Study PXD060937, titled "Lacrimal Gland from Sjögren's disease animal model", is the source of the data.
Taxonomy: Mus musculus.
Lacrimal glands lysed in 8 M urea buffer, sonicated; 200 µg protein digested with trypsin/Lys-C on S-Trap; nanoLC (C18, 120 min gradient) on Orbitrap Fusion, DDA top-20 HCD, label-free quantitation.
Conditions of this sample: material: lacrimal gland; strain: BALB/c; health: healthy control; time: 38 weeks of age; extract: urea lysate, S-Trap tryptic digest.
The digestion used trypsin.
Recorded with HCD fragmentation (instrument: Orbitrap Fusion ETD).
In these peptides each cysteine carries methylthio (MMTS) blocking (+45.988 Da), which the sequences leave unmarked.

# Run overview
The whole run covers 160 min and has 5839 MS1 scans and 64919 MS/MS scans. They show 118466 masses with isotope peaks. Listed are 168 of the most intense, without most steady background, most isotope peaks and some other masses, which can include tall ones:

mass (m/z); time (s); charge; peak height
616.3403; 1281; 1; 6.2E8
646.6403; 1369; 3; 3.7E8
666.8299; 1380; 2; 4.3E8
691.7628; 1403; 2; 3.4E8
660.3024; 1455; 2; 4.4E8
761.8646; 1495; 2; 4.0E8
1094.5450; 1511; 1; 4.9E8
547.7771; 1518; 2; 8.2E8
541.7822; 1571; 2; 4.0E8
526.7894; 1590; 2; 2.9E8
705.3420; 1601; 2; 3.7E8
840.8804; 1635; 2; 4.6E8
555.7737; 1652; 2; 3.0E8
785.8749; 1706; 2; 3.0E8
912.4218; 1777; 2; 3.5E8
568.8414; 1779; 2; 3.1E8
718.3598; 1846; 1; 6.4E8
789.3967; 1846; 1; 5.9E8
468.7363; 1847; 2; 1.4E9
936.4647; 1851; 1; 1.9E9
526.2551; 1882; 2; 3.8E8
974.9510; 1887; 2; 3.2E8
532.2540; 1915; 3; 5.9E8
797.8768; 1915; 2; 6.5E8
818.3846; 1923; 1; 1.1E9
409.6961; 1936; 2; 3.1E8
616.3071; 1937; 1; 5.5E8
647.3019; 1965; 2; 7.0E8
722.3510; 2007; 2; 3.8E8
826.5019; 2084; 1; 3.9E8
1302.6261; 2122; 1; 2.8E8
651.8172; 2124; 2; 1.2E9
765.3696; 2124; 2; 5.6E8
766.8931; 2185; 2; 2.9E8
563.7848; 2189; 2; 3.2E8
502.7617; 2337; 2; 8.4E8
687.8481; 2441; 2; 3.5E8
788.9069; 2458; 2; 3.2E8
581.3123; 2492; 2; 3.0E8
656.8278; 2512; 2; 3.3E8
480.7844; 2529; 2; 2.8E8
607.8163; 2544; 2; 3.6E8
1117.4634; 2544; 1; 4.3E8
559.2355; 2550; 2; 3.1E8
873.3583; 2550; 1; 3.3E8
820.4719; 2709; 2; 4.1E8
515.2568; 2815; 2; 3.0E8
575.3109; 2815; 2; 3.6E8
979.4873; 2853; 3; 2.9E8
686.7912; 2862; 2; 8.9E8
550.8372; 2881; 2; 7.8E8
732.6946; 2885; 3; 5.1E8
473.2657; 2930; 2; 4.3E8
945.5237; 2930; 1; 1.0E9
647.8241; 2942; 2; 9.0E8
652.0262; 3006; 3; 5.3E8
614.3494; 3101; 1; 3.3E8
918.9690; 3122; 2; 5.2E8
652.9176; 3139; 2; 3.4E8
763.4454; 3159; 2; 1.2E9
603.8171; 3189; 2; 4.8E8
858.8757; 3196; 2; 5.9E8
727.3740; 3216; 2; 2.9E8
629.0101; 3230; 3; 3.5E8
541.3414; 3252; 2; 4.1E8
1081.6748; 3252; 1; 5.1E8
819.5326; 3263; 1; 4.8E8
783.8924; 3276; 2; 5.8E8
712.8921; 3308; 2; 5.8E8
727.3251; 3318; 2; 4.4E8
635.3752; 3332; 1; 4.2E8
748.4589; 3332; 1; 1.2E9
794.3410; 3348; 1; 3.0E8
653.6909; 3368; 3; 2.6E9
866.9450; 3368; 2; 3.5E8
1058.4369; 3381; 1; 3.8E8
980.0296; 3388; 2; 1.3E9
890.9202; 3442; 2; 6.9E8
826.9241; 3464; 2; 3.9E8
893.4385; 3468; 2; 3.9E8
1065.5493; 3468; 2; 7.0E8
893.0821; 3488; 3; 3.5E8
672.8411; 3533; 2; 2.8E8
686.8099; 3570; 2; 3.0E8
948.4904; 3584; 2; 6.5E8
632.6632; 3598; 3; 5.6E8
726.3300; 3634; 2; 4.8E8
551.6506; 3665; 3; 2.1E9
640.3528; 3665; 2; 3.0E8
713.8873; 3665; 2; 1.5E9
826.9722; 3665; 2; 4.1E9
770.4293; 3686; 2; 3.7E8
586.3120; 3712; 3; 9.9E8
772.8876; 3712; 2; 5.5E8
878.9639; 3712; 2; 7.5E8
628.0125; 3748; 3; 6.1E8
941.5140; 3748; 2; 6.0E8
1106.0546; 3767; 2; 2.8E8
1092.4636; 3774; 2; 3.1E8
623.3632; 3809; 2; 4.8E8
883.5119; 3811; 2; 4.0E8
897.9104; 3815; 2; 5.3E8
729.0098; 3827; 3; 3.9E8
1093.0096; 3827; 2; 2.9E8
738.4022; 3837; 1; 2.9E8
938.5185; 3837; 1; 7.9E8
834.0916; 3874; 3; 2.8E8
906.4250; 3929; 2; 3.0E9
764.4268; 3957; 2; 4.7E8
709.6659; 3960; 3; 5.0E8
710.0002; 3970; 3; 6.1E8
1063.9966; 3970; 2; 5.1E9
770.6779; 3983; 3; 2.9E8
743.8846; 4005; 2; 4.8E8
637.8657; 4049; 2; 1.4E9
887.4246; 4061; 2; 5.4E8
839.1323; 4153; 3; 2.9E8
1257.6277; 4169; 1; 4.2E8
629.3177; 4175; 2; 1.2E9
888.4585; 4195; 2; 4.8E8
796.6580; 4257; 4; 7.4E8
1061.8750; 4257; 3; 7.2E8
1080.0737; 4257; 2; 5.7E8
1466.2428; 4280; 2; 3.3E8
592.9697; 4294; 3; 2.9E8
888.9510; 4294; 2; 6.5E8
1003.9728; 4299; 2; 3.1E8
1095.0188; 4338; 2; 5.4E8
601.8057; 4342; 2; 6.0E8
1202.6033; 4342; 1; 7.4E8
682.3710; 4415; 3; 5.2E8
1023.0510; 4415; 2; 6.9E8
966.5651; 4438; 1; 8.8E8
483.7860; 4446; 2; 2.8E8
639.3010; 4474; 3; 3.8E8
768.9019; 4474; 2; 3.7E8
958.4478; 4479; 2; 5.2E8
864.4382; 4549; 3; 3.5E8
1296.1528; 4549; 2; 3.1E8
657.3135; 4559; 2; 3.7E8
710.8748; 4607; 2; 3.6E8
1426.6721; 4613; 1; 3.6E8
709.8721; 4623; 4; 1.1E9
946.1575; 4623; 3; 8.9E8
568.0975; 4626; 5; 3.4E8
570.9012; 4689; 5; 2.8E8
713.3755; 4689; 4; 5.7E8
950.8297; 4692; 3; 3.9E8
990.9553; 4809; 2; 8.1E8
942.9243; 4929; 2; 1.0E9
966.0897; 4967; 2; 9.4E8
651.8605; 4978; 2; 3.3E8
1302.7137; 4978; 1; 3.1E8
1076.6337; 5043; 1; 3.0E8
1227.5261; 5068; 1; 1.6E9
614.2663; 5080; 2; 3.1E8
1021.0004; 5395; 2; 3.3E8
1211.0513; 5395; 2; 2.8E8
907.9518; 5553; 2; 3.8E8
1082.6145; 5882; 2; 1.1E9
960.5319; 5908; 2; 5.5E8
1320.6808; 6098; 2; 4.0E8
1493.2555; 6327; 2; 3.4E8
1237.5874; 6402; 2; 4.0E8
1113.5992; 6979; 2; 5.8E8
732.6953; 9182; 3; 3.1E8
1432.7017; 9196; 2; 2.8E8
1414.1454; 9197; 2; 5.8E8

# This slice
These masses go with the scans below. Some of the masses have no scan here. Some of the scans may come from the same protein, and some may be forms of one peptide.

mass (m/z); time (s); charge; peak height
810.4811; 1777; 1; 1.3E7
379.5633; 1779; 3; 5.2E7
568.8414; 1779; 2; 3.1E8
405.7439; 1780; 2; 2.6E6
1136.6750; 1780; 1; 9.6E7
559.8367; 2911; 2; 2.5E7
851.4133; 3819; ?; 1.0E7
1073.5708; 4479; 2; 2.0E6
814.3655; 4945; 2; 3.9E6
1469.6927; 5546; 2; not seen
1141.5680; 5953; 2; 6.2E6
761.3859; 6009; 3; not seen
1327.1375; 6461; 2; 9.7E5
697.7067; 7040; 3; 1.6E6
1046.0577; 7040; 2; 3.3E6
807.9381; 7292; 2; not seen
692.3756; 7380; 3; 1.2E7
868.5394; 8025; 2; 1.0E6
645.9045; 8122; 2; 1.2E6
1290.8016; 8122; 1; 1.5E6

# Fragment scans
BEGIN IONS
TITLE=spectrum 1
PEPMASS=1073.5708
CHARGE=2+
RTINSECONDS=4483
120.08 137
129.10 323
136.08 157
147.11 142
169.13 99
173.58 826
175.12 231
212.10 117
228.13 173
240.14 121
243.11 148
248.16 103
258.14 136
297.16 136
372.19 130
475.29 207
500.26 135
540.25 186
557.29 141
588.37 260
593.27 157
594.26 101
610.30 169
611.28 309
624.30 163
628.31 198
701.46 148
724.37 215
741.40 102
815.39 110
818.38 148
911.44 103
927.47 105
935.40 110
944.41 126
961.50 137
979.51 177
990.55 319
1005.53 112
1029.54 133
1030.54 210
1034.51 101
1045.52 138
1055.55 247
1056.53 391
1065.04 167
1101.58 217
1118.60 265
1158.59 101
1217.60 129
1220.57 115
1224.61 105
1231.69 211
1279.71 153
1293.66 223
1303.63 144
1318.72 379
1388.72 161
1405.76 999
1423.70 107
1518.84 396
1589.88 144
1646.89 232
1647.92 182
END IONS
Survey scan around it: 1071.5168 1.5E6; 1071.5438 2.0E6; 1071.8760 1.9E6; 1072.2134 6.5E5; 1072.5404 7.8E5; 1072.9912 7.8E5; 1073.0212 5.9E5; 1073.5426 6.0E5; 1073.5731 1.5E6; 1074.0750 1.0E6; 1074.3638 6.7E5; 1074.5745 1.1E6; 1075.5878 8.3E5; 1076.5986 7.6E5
Interpretation: SGLNQGAISSLQSSDILNLTK
Est. probability: 0.99
Runners-up: nothing close
From: E3 ubiquitin-protein ligase HECTD1 (Hectd1, Q69ZR2)
Peak annotations: y(1) = 147.11 | y(2) = 248.16 | y(4) = 475.29 | y(5) = 588.37 | y(6) = 701.46 | y(9) = 990.55 | y(10) = 1118.60 | y(11) = 1231.69 | y(12) = 1318.72 | y(13) = 1405.76 | y(14) = 1518.84 | y(15) = 1589.88 | y(16) = 1646.89 | b(3) = 258.14 | b(4) = 372.19 | b(5) = 500.26 | b(7) = 628.31 | b(8) = 741.40 | y(1)-H2O = 129.10 | y(10)-NH3 = 1101.58 | y(13)-NH3 = 1388.72 | b(3)-H2O = 240.14 | b(6)-NH3 = 540.25 | b(7)-H2O = 610.30 | b(7)-NH3 = 611.28 | b(8)-NH3 = 724.37 | int(LN) = 228.13 | int(NQ) = 243.11

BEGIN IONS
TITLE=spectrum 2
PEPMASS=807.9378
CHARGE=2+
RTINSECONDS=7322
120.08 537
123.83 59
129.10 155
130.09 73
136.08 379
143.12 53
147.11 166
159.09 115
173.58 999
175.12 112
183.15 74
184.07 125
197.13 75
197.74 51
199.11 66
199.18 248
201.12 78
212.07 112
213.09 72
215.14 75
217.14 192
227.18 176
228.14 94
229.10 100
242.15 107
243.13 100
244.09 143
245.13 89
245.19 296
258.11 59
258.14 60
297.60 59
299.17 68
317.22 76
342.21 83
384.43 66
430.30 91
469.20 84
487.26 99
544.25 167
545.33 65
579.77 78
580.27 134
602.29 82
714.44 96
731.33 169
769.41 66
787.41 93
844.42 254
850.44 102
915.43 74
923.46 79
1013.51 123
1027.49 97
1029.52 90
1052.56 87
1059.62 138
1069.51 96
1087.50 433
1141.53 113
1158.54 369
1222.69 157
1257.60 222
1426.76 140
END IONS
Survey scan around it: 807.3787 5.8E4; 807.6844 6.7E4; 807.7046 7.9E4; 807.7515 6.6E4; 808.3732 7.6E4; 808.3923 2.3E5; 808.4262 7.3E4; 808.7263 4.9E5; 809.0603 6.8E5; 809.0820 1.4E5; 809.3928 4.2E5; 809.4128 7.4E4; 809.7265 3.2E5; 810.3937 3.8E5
Interpretation: MLLEDELQDAVLLL
Est. probability: 0.99
Runners-up: nothing close
From: ADP-ribosylation factor 4 (Arf4, P61750)
Peak annotations: y(2) = 245.19 | b(2) = 245.13 | b(4) = 487.26 | b(5) = 602.29 | b(6) = 731.33 | b(7) = 844.42 | b(9) = 1087.50 | b(10) = 1158.54 | b(11) = 1257.60 | y(2)-H2O = 227.18 | b(9)-H2O = 1069.51 | b(10)-NH3 = 1141.53 | a(2) = 217.14

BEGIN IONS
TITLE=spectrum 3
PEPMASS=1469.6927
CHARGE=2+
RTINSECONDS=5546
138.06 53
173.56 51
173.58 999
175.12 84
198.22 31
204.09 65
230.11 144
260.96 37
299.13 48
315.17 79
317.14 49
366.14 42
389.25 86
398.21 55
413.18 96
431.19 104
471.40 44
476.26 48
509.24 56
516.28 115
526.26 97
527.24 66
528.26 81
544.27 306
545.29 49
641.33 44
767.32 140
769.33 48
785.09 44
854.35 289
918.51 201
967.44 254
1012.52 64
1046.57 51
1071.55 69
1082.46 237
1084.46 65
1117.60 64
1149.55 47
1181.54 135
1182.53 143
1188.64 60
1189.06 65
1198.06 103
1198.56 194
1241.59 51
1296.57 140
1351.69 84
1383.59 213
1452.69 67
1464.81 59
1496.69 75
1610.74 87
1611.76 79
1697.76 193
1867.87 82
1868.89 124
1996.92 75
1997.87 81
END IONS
Interpretation: TQSNLPTSLEGLSNLSDVDLSCNDLTR
Est. probability: 0.99
Runners-up: nothing close
From: Protein flightless-1 homolog (Flii, Q9JJ28)
Peak annotations: y(1) = 175.12 | y(3) = 389.25 | y(6) = 767.32 | y(7) = 854.35 | y(8) = 967.44 | y(9) = 1082.46 | y(10) = 1181.54 | y(11) = 1296.57 | y(12) = 1383.59 | y(13) = 1496.69 | y(14) = 1610.74 | y(15) = 1697.76 | y(17) = 1867.87 | y(18) = 1996.92 | y(21)²⁺ = 1149.55 | y(22)²⁺ = 1198.06 | b(2) = 230.11 | b(3) = 317.14 | b(4) = 431.19 | b(5) = 544.27 | b(6) = 641.33 | b(10) = 1071.55 | y(22)-H2O²⁺ = 1189.06 | b(3)-H2O = 299.13 | b(4)-H2O = 413.18 | b(5)-H2O = 526.26 | b(5)-NH3 = 527.24 | a(5) = 516.28 | int(SNL) = 315.17 | y(10)+i = 1182.53 | y(22)²⁺+i = 1198.56

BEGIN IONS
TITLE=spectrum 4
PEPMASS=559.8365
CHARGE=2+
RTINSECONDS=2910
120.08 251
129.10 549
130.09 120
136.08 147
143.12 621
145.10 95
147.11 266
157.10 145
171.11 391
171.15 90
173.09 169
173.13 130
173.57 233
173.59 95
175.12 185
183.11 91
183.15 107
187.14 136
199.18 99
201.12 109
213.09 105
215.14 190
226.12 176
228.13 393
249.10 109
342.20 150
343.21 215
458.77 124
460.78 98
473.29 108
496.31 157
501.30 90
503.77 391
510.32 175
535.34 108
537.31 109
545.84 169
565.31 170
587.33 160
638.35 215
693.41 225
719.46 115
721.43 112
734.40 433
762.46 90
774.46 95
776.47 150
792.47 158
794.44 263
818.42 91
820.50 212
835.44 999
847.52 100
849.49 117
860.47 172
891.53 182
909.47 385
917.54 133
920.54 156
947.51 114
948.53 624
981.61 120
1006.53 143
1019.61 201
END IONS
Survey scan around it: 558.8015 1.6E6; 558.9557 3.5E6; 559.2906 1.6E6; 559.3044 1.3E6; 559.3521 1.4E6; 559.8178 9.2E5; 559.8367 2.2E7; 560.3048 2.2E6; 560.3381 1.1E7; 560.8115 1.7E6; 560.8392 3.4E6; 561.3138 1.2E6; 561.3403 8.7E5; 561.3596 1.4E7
Interpretation: VVAGVAT(-18.01)ALAHK
Est. probability: 0.35
Runners-up: other (0.65)
From: Hemoglobin subunit beta-1 (Hbb-b1, P02088) (or a close relative), if the peptide is right
Peak annotations: y(1) = 147.11 | y(7) = 693.41 | y(8) = 792.47 | y(9) = 849.49 | y(10) = 920.54 | y(11) = 1019.61 | y(1)-H2O = 129.10 | y(1)-NH3 = 130.09 | y(8)-H2O = 774.46 | y(11)-H2O²⁺ = 501.30 | a(2) = 171.15

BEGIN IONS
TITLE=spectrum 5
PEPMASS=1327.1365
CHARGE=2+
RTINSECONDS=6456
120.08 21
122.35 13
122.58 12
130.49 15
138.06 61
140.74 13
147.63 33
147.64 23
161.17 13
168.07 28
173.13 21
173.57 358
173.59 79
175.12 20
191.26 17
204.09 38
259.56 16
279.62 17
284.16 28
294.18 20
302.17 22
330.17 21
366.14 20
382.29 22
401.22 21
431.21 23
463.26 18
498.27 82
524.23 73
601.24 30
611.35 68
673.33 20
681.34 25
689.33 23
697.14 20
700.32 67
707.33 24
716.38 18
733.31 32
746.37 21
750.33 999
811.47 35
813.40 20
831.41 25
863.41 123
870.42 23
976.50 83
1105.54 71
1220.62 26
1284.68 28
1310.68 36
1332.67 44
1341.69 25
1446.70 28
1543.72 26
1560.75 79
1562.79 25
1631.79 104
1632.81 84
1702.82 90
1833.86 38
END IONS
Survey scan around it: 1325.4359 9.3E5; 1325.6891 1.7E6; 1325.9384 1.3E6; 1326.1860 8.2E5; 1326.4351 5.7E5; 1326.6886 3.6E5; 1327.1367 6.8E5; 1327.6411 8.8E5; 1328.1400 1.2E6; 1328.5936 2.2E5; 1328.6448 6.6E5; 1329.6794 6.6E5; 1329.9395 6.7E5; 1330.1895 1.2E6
Interpretation: LTSLEEFMAANNNLELIPESLCR
Est. probability: 0.99
Runners-up: nothing close
From: Protein flightless-1 homolog (Flii, Q9JJ28)
Peak annotations: y(1) = 175.12 | y(4) = 524.23 | y(6) = 750.33 | y(7) = 863.41 | y(8) = 976.50 | y(9) = 1105.54 | y(11) = 1332.67 | y(12) = 1446.70 | y(13) = 1560.75 | y(14) = 1631.79 | y(15) = 1702.82 | y(16) = 1833.86 | b(3) = 302.17 | y(13)-NH3 = 1543.72 | b(3)-H2O = 284.16 | int(SLE) = 330.17 | int(TSLE) = 431.21 | Imm-F = 120.08

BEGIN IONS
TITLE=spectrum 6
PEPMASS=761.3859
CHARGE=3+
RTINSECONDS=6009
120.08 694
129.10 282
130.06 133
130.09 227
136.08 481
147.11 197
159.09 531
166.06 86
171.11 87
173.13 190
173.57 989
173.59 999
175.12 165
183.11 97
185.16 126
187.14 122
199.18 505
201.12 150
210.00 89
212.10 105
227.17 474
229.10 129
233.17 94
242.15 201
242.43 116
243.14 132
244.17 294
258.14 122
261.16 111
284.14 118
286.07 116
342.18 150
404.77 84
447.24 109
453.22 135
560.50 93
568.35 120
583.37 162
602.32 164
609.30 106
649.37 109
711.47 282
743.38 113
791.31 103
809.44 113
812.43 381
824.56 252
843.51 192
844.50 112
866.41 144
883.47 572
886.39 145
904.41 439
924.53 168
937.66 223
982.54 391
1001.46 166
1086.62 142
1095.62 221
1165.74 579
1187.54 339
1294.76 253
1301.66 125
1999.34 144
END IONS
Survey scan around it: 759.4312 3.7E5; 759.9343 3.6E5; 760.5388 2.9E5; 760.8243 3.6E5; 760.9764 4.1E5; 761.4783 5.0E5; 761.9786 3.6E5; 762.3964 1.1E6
Interpretation: LPYNVSDDPWLVAYNFLQK
Est. probability: 0.90
Runners-up: nothing close
From: Phospholipase A-2-activating protein (Plaa, P27612)
Peak annotations: y(1) = 147.11 | y(5) = 649.37 | y(6) = 812.43 | y(7) = 883.47 | y(8) = 982.54 | y(9) = 1095.62 | b(8) = 904.41 | b(9) = 1001.46 | b(10) = 1187.54 | y(1)-H2O = 129.10 | y(1)-NH3 = 130.09 | y(2)-NH3 = 258.14 | b(8)-H2O = 886.39 | Imm-F = 120.08 | Imm-Y = 136.08 | Imm-W = 159.09

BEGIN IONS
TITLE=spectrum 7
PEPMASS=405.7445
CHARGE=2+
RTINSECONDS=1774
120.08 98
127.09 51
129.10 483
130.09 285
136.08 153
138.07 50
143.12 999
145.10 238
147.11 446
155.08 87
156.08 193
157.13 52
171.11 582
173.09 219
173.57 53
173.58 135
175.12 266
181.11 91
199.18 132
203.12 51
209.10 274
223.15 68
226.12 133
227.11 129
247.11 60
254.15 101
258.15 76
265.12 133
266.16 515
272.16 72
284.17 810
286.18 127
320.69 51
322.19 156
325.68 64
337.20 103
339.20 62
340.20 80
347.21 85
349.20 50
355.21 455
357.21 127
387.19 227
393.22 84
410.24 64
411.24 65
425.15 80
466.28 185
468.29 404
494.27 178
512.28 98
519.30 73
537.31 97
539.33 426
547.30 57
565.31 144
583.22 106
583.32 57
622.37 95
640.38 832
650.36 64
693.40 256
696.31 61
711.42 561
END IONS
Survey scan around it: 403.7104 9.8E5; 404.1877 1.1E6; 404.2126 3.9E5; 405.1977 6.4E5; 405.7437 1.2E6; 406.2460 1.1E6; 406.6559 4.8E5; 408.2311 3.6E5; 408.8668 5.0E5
Interpretation: VATALAHK
Est. probability: 0.99
Runners-up: nothing close
From: Hemoglobin subunit beta-1 (Hbb-b1, P02088) (or a close relative)
Peak annotations: y(1) = 147.11 | y(2) = 284.17 | y(3) = 355.21 | y(4) = 468.29 | y(5) = 539.33 | y(6) = 640.38 | y(6)²⁺ = 320.69 | y(7) = 711.42 | b(2) = 171.11 | b(3) = 272.16 | y(1)-H2O = 129.10 | y(1)-NH3 = 130.09 | y(2)-H2O = 266.16 | y(3)-H2O = 337.20 | y(6)-H2O = 622.37 | y(7)-H2O = 693.40 | y(7)-H2O²⁺ = 347.21 | b(3)-H2O = 254.15 | a(2) = 143.12 | int(AT-CO) = 145.10 | int(AT-H2O) = 155.08 | int(AT) = 173.09 | int(AH-CO) = 181.11 | int(AH) = 209.10 | int(TAL) = 286.18 | int(LAH) = 322.19 | int(ATAL) = 357.21 | int(ALAH) = 393.22

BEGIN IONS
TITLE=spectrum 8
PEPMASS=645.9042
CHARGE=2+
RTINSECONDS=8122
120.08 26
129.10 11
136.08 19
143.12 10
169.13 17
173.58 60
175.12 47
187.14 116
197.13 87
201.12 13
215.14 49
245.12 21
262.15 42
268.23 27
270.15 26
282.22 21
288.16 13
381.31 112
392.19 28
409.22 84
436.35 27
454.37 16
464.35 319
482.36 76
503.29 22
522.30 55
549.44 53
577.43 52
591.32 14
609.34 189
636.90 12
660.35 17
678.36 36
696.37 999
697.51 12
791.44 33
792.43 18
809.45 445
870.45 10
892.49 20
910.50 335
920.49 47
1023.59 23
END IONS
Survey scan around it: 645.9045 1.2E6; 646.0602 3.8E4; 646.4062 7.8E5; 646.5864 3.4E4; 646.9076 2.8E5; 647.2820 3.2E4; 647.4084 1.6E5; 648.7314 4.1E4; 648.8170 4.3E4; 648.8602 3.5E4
Interpretation: (+210.20)-GLTISSLFSR
Est. probability: 0.90
Runners-up: nothing close
From: ADP-ribosylation factor 4 (Arf4, P61750)
Peak annotations: y(1) = 175.12 | y(2) = 262.15 | y(3) = 409.22 | y(4) = 522.30 | y(5) = 609.34 | y(6) = 696.37 | y(7) = 809.45 | y(8) = 910.50 | y(9) = 1023.59 | b(1) = 268.23 | b(2) = 381.31 | b(3) = 482.36 | y(2)-NH3 = 245.12 | y(3)-NH3 = 392.19 | y(5)-H2O = 591.32 | y(6)-H2O = 678.36 | y(7)-H2O = 791.44 | y(7)-NH3 = 792.43 | y(8)-H2O = 892.49 | y(9)-H2O²⁺ = 503.29 | b(3)-H2O = 464.35 | b(4)-H2O = 577.43 | a(3) = 454.37 | precursor-H2O²⁺ = 636.90 | int(LT-CO) = 187.14 | int(LT-H2O) = 197.13 | int(IS) = 201.12 | int(LT) = 215.14 | int(ISS-H2O) = 270.15 | int(ISS) = 288.16 | Imm-F = 120.08

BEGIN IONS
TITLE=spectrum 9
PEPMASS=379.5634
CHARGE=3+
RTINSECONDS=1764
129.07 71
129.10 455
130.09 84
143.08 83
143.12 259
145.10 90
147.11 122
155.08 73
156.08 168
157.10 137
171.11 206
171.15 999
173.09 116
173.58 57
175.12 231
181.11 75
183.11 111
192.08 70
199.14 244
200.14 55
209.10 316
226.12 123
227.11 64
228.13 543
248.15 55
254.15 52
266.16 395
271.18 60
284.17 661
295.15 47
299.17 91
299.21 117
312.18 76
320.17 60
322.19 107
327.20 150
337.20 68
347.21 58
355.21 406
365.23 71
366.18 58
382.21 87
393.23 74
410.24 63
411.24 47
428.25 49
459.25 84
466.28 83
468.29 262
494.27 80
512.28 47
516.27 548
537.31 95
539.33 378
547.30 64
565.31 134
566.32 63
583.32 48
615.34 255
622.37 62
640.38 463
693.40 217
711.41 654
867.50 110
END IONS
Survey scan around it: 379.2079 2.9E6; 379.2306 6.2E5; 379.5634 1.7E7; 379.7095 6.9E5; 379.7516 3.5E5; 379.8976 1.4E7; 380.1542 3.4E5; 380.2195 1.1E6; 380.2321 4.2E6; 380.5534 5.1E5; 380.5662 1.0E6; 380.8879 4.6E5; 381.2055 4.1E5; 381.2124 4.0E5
Relative to scan 7, the neutral mass is about 326.19 Da heavier. The two peak together, so the shorter may have broken off the longer in the ion source. Shared peaks include that scan's y(1), y(2), y(3), y(4), y(5), y(6) and y(7).
Interpretation: VVAGVATALAHK
Est. probability: 0.99
Runners-up: nothing close
From: Hemoglobin subunit beta-1 (Hbb-b1, P02088) (or a close relative)
Peak annotations: y(1) = 147.11 | y(2) = 284.17 | y(3) = 355.21 | y(4) = 468.29 | y(5) = 539.33 | y(6) = 640.38 | y(7) = 711.41 | y(9) = 867.50 | b(2) = 199.14 | b(4) = 327.20 | y(1)-H2O = 129.10 | y(1)-NH3 = 130.09 | y(2)-H2O = 266.16 | y(3)-H2O = 337.20 | y(6)-H2O = 622.37 | y(6)-NH3²⁺ = 312.18 | y(7)-H2O = 693.40 | y(7)-H2O²⁺ = 347.21 | a(2) = 171.15 | a(4) = 299.21 | int(AG) = 129.07 | int(VA-CO) = 143.12 | int(AT-CO) = 145.10 | int(AT-H2O) = 155.08 | int(GV) = 157.10 | int(VA) = 171.11 | int(AT) = 173.09 | int(AH-CO) = 181.11 | int(AH) = 209.10 | int(VAG) = 228.13 | int(AGVA) = 299.17 | int(LAH) = 322.19 | int(ALAH) = 393.23

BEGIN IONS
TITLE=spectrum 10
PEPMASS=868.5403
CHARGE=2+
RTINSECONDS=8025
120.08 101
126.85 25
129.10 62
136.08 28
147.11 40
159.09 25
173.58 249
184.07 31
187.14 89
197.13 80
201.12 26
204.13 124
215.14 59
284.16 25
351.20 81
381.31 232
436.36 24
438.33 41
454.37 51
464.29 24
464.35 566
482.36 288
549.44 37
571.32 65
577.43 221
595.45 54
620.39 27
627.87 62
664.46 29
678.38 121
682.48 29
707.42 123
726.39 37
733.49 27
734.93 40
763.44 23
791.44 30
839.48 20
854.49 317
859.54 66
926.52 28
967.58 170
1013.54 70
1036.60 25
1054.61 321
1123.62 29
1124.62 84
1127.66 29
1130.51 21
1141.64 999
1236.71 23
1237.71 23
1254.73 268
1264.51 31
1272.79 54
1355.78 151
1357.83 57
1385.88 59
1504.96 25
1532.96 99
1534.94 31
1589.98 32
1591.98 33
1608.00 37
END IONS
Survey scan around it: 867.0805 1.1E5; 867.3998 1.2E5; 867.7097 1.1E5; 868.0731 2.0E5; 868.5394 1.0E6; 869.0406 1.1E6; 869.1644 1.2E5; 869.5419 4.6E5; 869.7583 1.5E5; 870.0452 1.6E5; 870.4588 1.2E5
Compared with scan 8, the neutral mass is about 445.27 Da heavier. Shared peaks include scan 8's b(2) and b(3). Moved by the same mass: scan 8's y(1) to 620.39 (y(5) here), y(2) to 707.42 (y(6) here), y(3) to 854.49 (y(7) here), y(4) to 967.58 (y(8) here), y(5) to 1054.61 (y(9) here).
Interpretation: (+210.20)-GLTISSLFSRLFGK
Est. probability: 0.80
Runners-up: other (0.20)
From: ADP-ribosylation factor 4 (Arf4, P61750), if the peptide is right
Peak annotations: y(1) = 147.11 | y(2) = 204.13 | y(3) = 351.20 | y(4) = 464.29 | y(5) = 620.39 | y(6) = 707.42 | y(7) = 854.49 | y(8) = 967.58 | y(9) = 1054.61 | y(10) = 1141.64 | y(10)²⁺ = 571.32 | y(11) = 1254.73 | y(11)²⁺ = 627.87 | y(12) = 1355.78 | y(12)²⁺ = 678.38 | y(13)²⁺ = 734.93 | b(2) = 381.31 | b(3) = 482.36 | b(4) = 595.45 | b(5) = 682.48 | b(10) = 1272.79 | b(11) = 1385.88 | b(12) = 1532.96 | b(13) = 1589.98 | y(1)-H2O = 129.10 | y(9)-H2O = 1036.60 | y(10)-H2O = 1123.62 | y(10)-NH3 = 1124.62 | y(11)-H2O = 1236.71 | y(11)-NH3 = 1237.71 | b(3)-H2O = 464.35 | b(4)-H2O = 577.43 | b(5)-H2O = 664.46 | a(3) = 454.37 | a(12) = 1504.96 | precursor-H2O²⁺ = 859.54 | int(LT-CO) = 187.14 | int(LT-H2O) = 197.13 | int(IS) = 201.12 | int(LT) = 215.14 | Imm-F = 120.08

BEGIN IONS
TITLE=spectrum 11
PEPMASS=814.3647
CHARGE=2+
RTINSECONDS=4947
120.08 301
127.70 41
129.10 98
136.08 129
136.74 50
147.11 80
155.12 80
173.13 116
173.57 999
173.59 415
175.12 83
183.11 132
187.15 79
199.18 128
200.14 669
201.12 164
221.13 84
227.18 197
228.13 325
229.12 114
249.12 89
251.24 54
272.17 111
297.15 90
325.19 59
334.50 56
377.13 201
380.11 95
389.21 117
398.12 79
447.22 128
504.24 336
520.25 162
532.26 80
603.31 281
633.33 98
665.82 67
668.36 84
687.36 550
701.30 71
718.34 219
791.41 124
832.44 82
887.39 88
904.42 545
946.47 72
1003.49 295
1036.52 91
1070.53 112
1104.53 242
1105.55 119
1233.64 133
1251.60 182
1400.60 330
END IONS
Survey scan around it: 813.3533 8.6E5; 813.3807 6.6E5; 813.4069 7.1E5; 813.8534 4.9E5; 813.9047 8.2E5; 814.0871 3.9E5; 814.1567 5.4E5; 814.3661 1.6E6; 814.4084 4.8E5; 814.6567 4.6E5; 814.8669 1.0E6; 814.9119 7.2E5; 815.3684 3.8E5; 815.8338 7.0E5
Interpretation: NICFTVWDVGGQDK
Est. probability: 0.99
Runners-up: nothing close
From: ADP-ribosylation factor 4 (Arf4, P61750) (or a close relative)
Peak annotations: y(1) = 147.11 | y(4) = 447.22 | y(5) = 504.24 | y(6) = 603.31 | y(7) = 718.34 | y(8) = 904.42 | y(9) = 1003.49 | y(10) = 1104.53 | y(11) = 1251.60 | y(12) = 1400.60 | b(2) = 228.13 | b(3) = 377.13 | y(1)-H2O = 129.10 | y(7)-NH3 = 701.30 | y(8)-NH3 = 887.39 | a(2) = 200.14 | int(TV-CO) = 173.13 | int(TV-H2O) = 183.11 | int(TV) = 201.12 | int(FT-CO) = 221.13 | int(FT) = 249.12 | int(CFT-H2O) = 380.11 | int(CFT) = 398.12 | Imm-F = 120.08

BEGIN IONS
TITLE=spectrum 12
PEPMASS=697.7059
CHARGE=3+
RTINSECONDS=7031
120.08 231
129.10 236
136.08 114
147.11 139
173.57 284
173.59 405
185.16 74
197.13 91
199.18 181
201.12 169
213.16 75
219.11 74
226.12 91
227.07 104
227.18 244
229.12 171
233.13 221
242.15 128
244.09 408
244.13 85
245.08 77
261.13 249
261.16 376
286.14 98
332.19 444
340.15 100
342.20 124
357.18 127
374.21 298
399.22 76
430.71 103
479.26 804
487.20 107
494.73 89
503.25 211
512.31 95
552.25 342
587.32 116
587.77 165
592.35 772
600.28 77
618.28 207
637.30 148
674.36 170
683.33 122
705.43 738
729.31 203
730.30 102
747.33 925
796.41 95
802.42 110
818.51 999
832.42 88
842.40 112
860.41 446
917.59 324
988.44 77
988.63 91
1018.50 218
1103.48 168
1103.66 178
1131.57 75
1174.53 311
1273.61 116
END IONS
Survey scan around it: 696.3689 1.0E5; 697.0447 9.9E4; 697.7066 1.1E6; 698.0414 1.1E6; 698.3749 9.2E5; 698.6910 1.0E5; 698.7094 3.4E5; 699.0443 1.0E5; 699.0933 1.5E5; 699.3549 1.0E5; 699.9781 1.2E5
Interpretation: M(+15.99)LLEDELQDAVLLLFANK
Est. probability: 0.99
Runners-up: nothing close
From: ADP-ribosylation factor 4 (Arf4, P61750)
Peak annotations: y(1) = 147.11 | y(2) = 261.16 | y(3) = 332.19 | y(4) = 479.26 | y(5) = 592.35 | y(6) = 705.43 | y(7) = 818.51 | y(8) = 917.59 | y(9) = 988.63 | b(2) = 261.13 | b(3) = 374.21 | b(4) = 503.25 | b(5) = 618.28 | b(6) = 747.33 | b(7) = 860.41 | b(10) = 1174.53 | b(11) = 1273.61 | y(1)-H2O = 129.10 | y(2)-NH3 = 244.13 | b(2)-CH4SO = 197.13 | b(6)-CH4SO = 683.33 | b(6)-H2O = 729.31 | b(7)-CH4SO = 796.41 | b(7)-H2O = 842.40 | a(2) = 233.13 | int(VL-CO) = 185.16 | int(LL-CO) = 199.18 | int(VL) = 213.16 | int(FA) = 219.11 | int(ED-H2O) = 227.07 | int(LL) = 227.18 | int(LQ) = 242.15 | int(QD) = 244.09 | int(ED) = 245.08 | int(DAV) = 286.14 | int(LQD) = 357.18 | int(DAVL) = 399.22 | int(LEDE) = 487.20 | Imm-F = 120.08

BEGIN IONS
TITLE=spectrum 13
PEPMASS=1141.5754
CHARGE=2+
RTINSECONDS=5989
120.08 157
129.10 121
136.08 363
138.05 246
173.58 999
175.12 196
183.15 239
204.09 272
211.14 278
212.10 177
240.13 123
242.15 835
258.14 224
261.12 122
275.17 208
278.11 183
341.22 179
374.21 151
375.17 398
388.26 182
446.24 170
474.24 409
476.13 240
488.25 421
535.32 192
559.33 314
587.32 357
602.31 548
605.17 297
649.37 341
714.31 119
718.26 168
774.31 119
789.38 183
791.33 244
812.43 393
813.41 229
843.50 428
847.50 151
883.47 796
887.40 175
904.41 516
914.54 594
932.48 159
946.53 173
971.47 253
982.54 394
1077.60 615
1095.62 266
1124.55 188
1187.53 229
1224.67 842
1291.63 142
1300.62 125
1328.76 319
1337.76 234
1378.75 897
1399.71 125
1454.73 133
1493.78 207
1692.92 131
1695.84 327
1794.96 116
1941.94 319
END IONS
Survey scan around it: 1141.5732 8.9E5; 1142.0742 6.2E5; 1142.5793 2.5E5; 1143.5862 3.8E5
The same neutral mass as scan 6, in a different charge state and at about the same time. The peaks in common include scan 6's b(8), b(10), y(5), y(6), y(7), y(8) and y(9).
Interpretation: LPYNVSDDPWLVAYNFLQK
Est. probability: 0.98
Runners-up: nothing close
From: Phospholipase A-2-activating protein (Plaa, P27612)
Peak annotations: y(2) = 275.17 | y(3) = 388.26 | y(4) = 535.32 | y(5) = 649.37 | y(6) = 812.43 | y(7) = 883.47 | y(8) = 982.54 | y(9) = 1095.62 | y(11) = 1378.75 | y(12) = 1493.78 | y(14) = 1695.84 | b(2) = 211.14 | b(3) = 374.21 | b(4) = 488.25 | b(5) = 587.32 | b(7) = 789.38 | b(8) = 904.41 | b(10) = 1187.53 | b(11) = 1300.62 | y(1)-H2O = 129.10 | y(2)-NH3 = 258.14 | a(2) = 183.15 | a(5) = 559.33 | int(PYN) = 375.17 | int(PYNV) = 474.24 | Imm-F = 120.08 | Imm-Y = 136.08

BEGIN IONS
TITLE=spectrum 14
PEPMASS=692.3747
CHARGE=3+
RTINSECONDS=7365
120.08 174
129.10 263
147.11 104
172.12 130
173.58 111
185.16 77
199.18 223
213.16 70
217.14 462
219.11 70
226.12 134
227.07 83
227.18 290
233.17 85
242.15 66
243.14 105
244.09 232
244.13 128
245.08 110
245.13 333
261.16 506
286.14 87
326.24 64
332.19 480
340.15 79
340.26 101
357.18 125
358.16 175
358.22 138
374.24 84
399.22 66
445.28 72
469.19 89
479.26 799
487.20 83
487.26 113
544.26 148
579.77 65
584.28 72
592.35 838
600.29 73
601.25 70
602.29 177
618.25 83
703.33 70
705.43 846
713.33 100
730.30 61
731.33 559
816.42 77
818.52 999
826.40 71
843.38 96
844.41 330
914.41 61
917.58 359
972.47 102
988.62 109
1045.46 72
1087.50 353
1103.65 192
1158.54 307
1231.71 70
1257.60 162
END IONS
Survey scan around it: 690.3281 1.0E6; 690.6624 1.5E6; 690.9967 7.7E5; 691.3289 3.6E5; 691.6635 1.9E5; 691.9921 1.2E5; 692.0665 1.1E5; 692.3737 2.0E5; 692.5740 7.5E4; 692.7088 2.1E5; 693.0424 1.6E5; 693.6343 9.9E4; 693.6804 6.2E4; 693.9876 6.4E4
Against scan 12, this peptide measures about 15.99 Da lighter. The peaks in common include that scan's y(2), y(3), y(4), y(5), y(6), y(7), y(8) and y(9). Shifted by that mass: scan 12's b(2) to 245.13, b(3) to 358.22, b(4) to 487.26, b(5) to 602.29, b(6) to 731.33.
Interpretation: MLLEDELQDAVLLLFANK
Est. probability: 0.99
Runners-up: nothing close
From: ADP-ribosylation factor 4 (Arf4, P61750)
Peak annotations: y(1) = 147.11 | y(2) = 261.16 | y(3) = 332.19 | y(4) = 479.26 | y(5) = 592.35 | y(6) = 705.43 | y(7) = 818.52 | y(8) = 917.58 | y(9) = 988.62 | y(10) = 1103.65 | y(11) = 1231.71 | b(2) = 245.13 | b(3) = 358.22 | b(4) = 487.26 | b(5) = 602.29 | b(6) = 731.33 | b(7) = 844.41 | b(8) = 972.47 | b(9) = 1087.50 | b(10) = 1158.54 | b(11) = 1257.60 | y(1)-H2O = 129.10 | y(2)-NH3 = 244.13 | b(5)-H2O = 584.28 | b(7)-H2O = 826.40 | a(2) = 217.14 | a(6) = 703.33 | a(7) = 816.42 | int(VL-CO) = 185.16 | int(LL-CO) = 199.18 | int(VL) = 213.16 | int(FA) = 219.11 | int(ED-H2O) = 227.07 | int(LL) = 227.18 | int(LQ) = 242.15 | int(LE) = 243.14 | int(QD) = 244.09 | int(ED) = 245.08 | int(DAV) = 286.14 | int(VLL) = 326.24 | int(LED-H2O) = 340.15 | int(LLL) = 340.26 | int(LQD) = 357.18 | int(LED) = 358.16 | int(LLF) = 374.24 | int(DAVL) = 399.22 | int(LLFA) = 445.28 | int(LEDE) = 487.20 | Imm-F = 120.08

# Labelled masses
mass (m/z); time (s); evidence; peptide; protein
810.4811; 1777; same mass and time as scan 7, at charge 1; VATALAHK; Hbb-b1 (or a close relative)
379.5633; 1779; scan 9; VVAGVATALAHK; Hbb-b1 (or a close relative)
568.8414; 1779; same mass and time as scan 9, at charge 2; VVAGVATALAHK; Hbb-b1 (or a close relative)
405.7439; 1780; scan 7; VATALAHK; Hbb-b1 (or a close relative)
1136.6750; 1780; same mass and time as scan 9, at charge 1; VVAGVATALAHK; Hbb-b1 (or a close relative)
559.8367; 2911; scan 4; VVAGVAT(-18.01)ALAHK (only a guess); Hbb-b1 (or a close relative), if the peptide is right
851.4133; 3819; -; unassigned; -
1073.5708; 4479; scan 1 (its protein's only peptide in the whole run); SGLNQGAISSLQSSDILNLTK; Hectd1 (rests on one peptide)
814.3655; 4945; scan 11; NICFTVWDVGGQDK; Arf4 (or a close relative)
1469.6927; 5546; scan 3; TQSNLPTSLEGLSNLSDVDLSCNDLTR; Flii
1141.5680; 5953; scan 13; LPYNVSDDPWLVAYNFLQK; Plaa
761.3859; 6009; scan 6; LPYNVSDDPWLVAYNFLQK; Plaa
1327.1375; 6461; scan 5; LTSLEEFMAANNNLELIPESLCR; Flii
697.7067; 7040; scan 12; M(+15.99)LLEDELQDAVLLLFANK; Arf4
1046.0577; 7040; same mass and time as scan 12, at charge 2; M(+15.99)LLEDELQDAVLLLFANK; Arf4
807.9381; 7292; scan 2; MLLEDELQDAVLLL; Arf4
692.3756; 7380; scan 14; MLLEDELQDAVLLLFANK; Arf4
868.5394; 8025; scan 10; (+210.20)-GLTISSLFSRLFGK (uncertain); Arf4, if the peptide is right
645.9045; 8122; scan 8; (+210.20)-GLTISSLFSR; Arf4
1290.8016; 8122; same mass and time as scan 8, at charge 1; (+210.20)-GLTISSLFSR; Arf4

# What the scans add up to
- Scans 2, 8, 11, 12 and 14: 4 peptides of ADP-ribosylation factor 4 (Arf4, P61750). These scans cover residues 2-11, 60-73 and 110-127 of its 180 residues. 1 of the peptides could also come from a close relative. Scan 10 may belong here too.
- Scans 3 and 5: 2 peptides of Protein flightless-1 homolog (Flii, Q9JJ28). These scans cover residues 211-237 and 316-338 of its 1271 residues.
- Scans 7 and 9: 2 peptides of Hemoglobin subunit beta-1 (Hbb-b1, P02088). These scans cover residues 134-145 of its 147 residues. Each could also come from a close relative. Scan 4 may belong here too.